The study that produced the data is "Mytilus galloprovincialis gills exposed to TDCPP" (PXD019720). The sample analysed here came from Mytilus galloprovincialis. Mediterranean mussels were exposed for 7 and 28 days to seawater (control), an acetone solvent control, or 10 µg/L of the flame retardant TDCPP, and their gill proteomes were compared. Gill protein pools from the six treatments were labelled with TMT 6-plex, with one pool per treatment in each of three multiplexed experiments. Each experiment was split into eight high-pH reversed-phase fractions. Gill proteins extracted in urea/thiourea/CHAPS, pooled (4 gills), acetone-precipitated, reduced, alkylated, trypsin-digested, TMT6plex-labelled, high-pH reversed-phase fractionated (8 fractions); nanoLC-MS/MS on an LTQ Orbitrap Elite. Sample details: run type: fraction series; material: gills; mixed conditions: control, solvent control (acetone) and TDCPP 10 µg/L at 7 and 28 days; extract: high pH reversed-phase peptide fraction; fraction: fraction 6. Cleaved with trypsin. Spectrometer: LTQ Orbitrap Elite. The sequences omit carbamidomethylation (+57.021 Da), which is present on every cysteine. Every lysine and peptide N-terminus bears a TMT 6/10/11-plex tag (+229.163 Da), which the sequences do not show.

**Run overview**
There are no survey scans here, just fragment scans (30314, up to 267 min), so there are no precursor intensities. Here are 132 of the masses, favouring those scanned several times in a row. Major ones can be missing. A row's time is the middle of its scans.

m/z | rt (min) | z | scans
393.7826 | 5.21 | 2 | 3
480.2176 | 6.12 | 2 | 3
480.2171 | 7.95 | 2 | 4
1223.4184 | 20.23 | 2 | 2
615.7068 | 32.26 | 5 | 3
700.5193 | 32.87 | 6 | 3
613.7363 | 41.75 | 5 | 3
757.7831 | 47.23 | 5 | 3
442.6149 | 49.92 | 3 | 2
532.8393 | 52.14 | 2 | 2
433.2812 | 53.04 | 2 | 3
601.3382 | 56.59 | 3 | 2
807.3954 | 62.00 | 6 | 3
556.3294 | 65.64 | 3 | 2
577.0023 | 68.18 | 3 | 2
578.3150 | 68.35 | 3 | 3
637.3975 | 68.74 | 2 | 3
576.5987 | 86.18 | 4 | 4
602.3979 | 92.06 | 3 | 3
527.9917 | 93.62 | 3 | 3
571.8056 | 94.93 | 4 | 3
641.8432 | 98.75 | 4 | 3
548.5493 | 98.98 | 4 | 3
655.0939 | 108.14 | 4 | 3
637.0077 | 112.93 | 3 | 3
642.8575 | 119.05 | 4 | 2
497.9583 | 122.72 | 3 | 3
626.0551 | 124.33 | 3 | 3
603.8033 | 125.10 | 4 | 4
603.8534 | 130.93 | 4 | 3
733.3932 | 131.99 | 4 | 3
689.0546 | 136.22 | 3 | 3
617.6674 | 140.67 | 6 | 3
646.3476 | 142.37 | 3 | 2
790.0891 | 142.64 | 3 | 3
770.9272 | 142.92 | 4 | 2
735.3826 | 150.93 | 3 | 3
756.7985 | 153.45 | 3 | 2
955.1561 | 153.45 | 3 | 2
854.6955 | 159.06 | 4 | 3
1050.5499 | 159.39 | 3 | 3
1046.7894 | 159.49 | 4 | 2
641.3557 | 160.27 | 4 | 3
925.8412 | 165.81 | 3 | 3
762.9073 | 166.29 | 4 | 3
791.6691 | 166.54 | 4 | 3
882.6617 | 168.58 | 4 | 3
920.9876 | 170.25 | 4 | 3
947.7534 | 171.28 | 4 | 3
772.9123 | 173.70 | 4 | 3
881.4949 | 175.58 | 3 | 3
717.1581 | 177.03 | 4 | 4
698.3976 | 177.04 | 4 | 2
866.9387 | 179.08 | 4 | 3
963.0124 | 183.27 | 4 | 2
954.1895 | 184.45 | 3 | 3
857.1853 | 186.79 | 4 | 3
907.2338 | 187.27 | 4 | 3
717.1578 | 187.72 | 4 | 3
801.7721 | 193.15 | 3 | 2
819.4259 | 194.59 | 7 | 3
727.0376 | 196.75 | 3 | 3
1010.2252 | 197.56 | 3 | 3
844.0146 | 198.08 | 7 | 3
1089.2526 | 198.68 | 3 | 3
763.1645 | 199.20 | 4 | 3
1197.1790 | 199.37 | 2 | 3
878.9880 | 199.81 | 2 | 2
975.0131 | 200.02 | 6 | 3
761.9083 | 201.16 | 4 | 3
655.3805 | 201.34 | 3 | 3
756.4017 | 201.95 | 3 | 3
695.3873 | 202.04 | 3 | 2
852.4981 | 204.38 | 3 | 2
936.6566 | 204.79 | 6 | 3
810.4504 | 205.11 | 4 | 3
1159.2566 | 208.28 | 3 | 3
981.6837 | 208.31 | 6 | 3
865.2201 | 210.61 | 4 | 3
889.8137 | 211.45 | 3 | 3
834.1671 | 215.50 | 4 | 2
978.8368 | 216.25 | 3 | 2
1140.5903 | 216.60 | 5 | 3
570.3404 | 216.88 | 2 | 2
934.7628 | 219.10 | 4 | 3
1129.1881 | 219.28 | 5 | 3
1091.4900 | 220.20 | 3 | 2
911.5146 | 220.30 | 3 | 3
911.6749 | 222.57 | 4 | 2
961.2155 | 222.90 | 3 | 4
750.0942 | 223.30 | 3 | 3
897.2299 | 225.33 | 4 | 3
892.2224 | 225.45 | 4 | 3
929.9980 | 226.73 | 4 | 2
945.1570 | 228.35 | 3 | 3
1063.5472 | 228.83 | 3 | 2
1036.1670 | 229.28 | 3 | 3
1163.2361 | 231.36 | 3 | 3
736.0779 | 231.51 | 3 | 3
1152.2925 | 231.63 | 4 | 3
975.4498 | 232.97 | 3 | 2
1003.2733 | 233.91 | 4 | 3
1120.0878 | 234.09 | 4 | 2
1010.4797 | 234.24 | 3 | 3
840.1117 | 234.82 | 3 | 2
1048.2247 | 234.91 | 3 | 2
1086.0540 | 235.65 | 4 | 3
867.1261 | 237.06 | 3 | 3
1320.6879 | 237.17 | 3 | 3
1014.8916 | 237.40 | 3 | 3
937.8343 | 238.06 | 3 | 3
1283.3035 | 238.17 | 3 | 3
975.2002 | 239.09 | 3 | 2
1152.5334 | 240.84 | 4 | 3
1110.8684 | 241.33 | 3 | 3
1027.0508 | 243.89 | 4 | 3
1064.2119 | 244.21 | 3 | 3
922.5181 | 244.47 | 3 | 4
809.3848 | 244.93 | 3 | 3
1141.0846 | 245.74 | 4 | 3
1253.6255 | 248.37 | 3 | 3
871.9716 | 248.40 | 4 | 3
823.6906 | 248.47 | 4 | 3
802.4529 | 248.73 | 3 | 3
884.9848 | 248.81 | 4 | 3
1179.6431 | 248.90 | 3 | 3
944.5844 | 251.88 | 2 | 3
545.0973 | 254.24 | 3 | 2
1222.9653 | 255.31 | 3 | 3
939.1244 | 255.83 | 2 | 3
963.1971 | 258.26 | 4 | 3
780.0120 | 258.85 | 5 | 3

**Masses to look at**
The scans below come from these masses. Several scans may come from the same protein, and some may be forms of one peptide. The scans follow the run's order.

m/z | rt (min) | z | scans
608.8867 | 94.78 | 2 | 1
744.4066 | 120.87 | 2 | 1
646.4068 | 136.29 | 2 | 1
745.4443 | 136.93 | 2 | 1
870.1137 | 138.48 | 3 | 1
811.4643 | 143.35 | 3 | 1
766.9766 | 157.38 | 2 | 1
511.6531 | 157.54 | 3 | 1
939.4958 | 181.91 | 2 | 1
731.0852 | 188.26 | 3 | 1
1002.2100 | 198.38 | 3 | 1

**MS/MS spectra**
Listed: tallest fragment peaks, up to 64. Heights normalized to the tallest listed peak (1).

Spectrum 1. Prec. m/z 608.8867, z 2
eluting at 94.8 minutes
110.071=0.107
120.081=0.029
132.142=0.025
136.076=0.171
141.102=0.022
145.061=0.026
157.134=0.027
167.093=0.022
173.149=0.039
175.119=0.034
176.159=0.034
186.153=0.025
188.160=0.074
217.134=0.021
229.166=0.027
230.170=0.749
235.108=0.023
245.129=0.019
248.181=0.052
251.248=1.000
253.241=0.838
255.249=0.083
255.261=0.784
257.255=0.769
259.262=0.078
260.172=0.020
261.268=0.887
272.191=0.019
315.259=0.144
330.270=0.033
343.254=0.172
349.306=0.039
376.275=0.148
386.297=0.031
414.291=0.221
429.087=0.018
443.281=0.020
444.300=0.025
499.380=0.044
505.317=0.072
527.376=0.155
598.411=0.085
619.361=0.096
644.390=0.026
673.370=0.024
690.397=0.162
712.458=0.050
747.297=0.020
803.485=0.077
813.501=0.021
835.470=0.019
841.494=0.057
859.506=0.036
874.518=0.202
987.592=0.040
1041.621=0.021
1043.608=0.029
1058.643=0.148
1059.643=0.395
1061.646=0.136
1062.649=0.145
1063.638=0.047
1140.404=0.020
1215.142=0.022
Match: LALANEK
Posterior probability: 99%
Assigned peaks: intact tag 230.170 | b2 414.291 | y6 874.518 | b1 343.254 | y4 690.397 | b3 527.376 | y1 376.275 | a1 315.259 | y3 619.361 | b4 598.411 | y5 803.485 | y2 505.317 | b6 841.494 | b5 712.458 | a3 499.380 | a2 386.297 | y4-17 673.370 | a6 813.501

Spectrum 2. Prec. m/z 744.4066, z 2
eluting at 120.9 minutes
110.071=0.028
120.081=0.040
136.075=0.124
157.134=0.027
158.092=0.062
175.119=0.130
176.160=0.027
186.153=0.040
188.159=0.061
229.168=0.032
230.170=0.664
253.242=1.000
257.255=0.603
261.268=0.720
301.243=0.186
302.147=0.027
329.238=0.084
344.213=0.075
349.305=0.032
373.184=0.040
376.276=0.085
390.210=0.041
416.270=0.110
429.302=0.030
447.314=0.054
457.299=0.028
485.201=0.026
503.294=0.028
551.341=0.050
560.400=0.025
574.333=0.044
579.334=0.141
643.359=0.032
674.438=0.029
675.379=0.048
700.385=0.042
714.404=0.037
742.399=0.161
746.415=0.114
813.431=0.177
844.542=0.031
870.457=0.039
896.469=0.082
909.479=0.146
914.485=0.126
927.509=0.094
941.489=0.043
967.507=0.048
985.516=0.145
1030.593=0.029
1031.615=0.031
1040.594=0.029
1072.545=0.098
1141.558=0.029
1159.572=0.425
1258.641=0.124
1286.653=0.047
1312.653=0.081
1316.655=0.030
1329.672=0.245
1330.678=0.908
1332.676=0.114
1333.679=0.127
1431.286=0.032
Match: VSYYATALAGSR
Posterior probability: 99%
Assigned peaks: intact tag 230.170 | y11 1159.572 | a1 301.243 | b5 813.431 | b4 742.399 | y9 909.479 | b7 985.516 | b3 579.334 | y1 175.119 | b6 914.485 | imm(Y) 136.075 | y8 746.415 | b2 416.270 | y10 1072.545 | b1 329.238 | b6-18 896.469 | y1-17 158.092 | a3 551.341 | y7 675.379 | b7-18 967.507 | y6 574.333 | y4 390.210 | y4-17 373.184 | a4 714.404 | y11-18 1141.558 | y5 503.294 | y3-17 302.147 | SYYA internal 485.201

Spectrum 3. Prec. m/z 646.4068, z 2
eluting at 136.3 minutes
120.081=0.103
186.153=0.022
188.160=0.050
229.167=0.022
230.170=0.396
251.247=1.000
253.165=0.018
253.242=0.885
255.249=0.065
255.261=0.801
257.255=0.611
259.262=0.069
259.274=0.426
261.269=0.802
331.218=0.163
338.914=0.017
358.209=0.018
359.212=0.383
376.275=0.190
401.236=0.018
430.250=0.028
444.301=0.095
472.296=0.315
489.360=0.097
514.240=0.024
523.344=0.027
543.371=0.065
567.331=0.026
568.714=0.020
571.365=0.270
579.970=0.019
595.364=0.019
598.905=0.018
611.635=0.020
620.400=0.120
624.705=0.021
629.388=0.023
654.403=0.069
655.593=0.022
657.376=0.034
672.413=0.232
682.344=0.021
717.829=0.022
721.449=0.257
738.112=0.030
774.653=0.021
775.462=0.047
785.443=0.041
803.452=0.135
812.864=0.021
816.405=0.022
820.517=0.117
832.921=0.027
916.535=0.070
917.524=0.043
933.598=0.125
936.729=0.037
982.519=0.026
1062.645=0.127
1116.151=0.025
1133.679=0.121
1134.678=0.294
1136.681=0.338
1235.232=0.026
Match: ELVTMLK
Posterior probability: 99%
Assigned peaks: intact tag 230.170 | b1 359.212 | b2 472.296 | b3 571.365 | y4 721.449 | b4 672.413 | y1 376.275 | a1 331.218 | b5 803.452 | y6 933.598 | y3 620.400 | y5 820.517 | y2 489.360 | a2 444.301 | b6 916.535 | b4-18 654.403 | a3 543.371 | a5 775.462 | b5-18 785.443

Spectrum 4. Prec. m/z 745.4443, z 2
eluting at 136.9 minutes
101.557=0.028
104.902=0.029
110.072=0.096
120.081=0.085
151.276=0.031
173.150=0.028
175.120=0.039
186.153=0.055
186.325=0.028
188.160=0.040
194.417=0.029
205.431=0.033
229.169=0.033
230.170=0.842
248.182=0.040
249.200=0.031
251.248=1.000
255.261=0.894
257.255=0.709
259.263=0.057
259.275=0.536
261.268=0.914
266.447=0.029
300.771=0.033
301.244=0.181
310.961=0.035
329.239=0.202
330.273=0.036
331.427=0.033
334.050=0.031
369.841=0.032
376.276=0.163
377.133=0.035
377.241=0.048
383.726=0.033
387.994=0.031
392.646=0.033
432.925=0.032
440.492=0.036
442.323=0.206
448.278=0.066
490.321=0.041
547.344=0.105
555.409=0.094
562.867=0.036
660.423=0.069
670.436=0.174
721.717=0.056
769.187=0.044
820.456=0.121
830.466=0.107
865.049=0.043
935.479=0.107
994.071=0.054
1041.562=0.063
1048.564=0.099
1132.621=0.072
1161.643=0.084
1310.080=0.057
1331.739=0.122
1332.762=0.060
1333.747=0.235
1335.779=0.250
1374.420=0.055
Match: VLIDCLGNK
Posterior probability: 99%
Assigned peaks: intact tag 230.170 | b2 442.323 | b1 329.239 | a1 301.244 | b4 670.436 | y1 376.276 | y5 820.456 | b5 830.466 | y6 935.479 | y3 547.344 | y7 1048.564 | b3 555.409 | y8 1161.643 | y4 660.423 | y2 490.321

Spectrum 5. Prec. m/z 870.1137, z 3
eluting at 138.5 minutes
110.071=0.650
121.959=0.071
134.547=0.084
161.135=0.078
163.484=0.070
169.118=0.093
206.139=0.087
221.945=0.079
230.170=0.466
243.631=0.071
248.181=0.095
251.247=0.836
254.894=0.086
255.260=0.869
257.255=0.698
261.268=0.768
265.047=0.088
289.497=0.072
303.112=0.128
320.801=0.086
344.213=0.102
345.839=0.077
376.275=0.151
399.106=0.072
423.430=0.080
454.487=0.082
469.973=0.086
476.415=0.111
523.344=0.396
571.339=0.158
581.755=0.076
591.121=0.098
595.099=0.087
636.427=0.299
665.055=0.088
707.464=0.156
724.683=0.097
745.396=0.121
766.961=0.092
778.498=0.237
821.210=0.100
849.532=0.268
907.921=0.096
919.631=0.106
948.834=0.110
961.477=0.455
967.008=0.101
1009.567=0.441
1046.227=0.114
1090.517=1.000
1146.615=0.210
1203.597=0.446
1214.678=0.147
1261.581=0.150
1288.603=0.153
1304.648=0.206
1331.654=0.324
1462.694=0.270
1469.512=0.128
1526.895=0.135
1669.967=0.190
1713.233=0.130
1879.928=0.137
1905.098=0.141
Match: NLNSSTDELQMHCAAAIFK
Posterior probability: 99%
Assigned peaks: b8 1090.517 | imm(H) 110.071 | intact tag 230.170 | b7 961.477 | b9 1203.597 | y7 1009.567 | y2 523.344 | b10 1331.654 | y3 636.427 | b11 1462.694 | y6 849.532 | y5 778.498 | y8 1146.615 | b3 571.339 | y4 707.464 | y1 376.275 | CAA internal 303.112 | b5 745.396 | b1 344.213

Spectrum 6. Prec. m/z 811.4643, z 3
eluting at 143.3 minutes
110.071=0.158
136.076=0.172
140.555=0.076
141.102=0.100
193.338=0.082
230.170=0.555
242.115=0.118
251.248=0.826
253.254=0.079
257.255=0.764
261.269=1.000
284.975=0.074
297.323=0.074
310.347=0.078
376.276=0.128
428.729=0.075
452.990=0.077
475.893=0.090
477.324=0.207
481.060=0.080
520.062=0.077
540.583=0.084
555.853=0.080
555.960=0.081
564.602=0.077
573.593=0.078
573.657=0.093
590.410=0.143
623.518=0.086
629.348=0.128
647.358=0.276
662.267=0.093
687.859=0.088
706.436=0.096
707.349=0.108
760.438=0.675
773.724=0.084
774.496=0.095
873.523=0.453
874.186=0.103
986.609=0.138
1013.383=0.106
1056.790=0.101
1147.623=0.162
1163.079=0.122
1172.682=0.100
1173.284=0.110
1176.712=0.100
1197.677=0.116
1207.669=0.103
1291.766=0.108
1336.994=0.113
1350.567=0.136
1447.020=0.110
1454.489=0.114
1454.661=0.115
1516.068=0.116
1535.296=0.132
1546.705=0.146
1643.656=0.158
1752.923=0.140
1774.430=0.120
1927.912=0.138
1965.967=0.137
Match: TQSTILLSNVANDQQLTK
Posterior probability: 90%
Assigned peaks: b5 760.438 | intact tag 230.170 | b6 873.523 | b4 647.358 | y2 477.324 | y3 590.410 | b7 986.609 | y1 376.276 | b4-18 629.348

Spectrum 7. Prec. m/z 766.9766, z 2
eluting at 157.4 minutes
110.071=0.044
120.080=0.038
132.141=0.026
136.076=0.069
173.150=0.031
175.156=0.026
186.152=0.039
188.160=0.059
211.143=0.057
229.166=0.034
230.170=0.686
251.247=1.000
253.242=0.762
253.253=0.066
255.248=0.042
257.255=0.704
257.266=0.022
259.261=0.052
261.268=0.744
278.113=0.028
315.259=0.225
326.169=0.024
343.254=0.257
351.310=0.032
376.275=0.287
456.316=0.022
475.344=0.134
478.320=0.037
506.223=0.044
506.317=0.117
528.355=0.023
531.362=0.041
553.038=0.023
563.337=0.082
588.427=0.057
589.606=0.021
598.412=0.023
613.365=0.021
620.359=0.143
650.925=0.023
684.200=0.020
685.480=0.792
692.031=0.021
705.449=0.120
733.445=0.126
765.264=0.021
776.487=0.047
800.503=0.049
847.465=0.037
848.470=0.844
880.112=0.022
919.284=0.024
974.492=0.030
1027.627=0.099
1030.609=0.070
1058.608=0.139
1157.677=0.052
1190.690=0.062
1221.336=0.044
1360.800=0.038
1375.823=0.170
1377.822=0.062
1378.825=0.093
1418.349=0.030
Match: LYGGLDPLVK
Posterior probability: 99%
Assigned peaks: b6 848.470 | y4 685.480 | intact tag 230.170 | y1 376.275 | b1 343.254 | a1 315.259 | b4 620.359 | b8 1058.608 | y2 475.344 | b5 733.445 | a5 705.449 | b2 506.317 | y8 1027.627 | b3 563.337 | a8 1030.609 | imm(Y) 136.076 | y9 1190.690 | y3 588.427 | b9 1157.677 | y5 800.503 | a2 478.320 | YGG internal 278.113 | LDP internal 326.169

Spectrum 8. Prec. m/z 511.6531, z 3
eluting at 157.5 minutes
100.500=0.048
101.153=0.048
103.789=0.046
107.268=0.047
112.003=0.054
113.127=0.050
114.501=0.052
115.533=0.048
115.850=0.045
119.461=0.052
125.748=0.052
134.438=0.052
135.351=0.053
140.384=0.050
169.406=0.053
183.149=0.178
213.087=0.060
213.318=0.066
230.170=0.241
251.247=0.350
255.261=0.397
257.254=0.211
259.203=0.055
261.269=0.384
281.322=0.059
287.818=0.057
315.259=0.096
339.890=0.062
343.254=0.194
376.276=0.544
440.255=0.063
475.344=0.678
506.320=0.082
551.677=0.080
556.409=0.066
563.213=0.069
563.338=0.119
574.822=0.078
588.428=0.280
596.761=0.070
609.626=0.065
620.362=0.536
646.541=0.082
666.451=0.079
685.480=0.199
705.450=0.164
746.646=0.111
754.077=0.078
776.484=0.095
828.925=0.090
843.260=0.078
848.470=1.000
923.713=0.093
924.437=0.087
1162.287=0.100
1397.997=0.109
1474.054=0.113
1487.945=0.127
The same neutral mass as scan 7, at another charge and at about the same time. Recurring here: scan 7's b2, b3, b4, b6, y1, y2, y3 and y4.
Match: LYGGLDPLVK
Posterior probability: 99%
Assigned peaks: b6 848.470 | y2 475.344 | y1 376.276 | b4 620.362 | y3 588.428 | intact tag 230.170 | y4 685.480 | b1 343.254 | b3 563.338 | a1 315.259 | b2 506.320 | DP internal 213.087

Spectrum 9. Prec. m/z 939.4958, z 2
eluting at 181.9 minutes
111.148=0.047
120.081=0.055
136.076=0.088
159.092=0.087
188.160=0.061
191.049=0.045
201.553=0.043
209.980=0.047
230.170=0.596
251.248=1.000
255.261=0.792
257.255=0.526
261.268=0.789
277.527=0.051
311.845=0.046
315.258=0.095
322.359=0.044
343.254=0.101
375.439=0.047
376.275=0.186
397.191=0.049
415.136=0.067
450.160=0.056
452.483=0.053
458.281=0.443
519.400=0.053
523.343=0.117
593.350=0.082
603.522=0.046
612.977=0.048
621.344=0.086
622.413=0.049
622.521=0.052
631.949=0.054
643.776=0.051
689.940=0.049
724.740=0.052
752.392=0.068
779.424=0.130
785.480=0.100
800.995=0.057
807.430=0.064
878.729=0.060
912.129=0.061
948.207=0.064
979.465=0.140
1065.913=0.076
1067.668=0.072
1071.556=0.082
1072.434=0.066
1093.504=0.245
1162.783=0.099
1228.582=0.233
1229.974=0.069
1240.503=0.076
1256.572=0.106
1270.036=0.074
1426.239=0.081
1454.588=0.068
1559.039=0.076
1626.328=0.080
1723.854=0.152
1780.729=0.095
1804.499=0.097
Match: LDYWGDNYVFK
Posterior probability: 99%
Assigned peaks: intact tag 230.170 | b2 458.281 | b7 1093.504 | a8 1228.582 | y1 376.275 | b6 979.465 | a4 779.424 | y2 523.343 | b8 1256.572 | b1 343.254 | y4 785.480 | a1 315.258 | imm(Y) 136.076 | imm(W) 159.092 | b3 621.344 | y7 1071.556 | a3 593.350 | b4 807.430 | GDNY internal 450.160 | imm(F) 120.081 | y3 622.413

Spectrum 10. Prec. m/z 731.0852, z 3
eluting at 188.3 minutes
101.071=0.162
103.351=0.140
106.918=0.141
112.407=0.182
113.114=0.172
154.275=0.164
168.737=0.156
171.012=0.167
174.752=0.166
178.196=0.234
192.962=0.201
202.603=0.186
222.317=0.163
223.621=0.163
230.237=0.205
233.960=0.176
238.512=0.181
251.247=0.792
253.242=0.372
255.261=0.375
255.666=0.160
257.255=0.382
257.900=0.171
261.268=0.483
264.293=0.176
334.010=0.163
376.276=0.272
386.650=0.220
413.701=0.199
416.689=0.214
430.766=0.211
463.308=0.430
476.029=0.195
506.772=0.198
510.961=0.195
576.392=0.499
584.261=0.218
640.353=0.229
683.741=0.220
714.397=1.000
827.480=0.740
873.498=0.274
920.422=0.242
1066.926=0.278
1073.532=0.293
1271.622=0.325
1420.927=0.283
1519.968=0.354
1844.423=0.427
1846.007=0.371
Match: LDQQLMDQSITIISK
Posterior probability: 90%
Assigned peaks: b4 714.397 | b5 827.480 | y3 576.392 | y2 463.308 | b9-17 1271.622 | y1 376.276 | imm(Q) 101.071

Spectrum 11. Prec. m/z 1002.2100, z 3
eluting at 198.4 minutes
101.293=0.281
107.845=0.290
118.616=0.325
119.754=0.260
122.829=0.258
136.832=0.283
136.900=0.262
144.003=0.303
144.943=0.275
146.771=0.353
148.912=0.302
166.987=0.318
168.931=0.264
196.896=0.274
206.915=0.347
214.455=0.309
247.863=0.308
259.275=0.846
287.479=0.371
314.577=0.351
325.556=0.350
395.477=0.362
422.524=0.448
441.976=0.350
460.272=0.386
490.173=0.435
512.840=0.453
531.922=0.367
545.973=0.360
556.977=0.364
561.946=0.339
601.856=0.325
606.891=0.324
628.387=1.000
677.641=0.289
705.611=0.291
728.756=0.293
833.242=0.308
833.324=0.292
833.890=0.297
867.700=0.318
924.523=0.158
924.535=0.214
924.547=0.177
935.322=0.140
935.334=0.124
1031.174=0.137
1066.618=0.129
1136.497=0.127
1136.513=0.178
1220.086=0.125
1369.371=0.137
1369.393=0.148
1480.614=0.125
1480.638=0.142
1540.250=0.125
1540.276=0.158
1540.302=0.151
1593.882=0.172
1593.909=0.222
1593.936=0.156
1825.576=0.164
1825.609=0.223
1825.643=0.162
Match: no reliable match

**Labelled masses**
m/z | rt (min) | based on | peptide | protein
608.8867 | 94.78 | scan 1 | LALANEK | U-box domain-containing protein (A0A8B6HT28)
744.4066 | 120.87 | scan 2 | VSYYATALAGSR | Shootin-1 (A0A8B6HQX5)
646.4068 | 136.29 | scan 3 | ELVTMLK | U-box domain-containing protein (A0A8B6HT28)
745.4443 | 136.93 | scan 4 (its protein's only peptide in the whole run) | VLIDCLGNK | Uncharacterized protein (A0A8B6EH93) (rests on one peptide)
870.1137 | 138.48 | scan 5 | NLNSSTDELQMHCAAAIFK | U-box domain-containing protein (A0A8B6HT28)
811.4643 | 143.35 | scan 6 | TQSTILLSNVANDQQLTK | Shootin-1 (A0A8B6HQX5)
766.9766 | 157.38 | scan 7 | LYGGLDPLVK | U-box domain-containing protein (A0A8B6HT28)
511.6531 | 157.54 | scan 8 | LYGGLDPLVK | U-box domain-containing protein (A0A8B6HT28)
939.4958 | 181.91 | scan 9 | LDYWGDNYVFK | U-box domain-containing protein (A0A8B6HT28)
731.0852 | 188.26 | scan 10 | LDQQLMDQSITIISK | U-box domain-containing protein (A0A8B6HT28)
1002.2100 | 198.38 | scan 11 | unknown | -

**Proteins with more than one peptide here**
- Scans 1, 3, 5, 7, 8, 9 and 10: 6 peptides of U-box domain-containing protein (MGAL_10B000890, A0A8B6HT28). These scans cover residues 204-218, 250-260, 320-326, 702-720, 733-742 and 1055-1061 of its 1065 residues.
- Scans 2 and 6: 2 peptides of Shootin-1 (MGAL_10B072167, A0A8B6HQX5). These scans cover residues 152-163 and 248-265 of its 453 residues.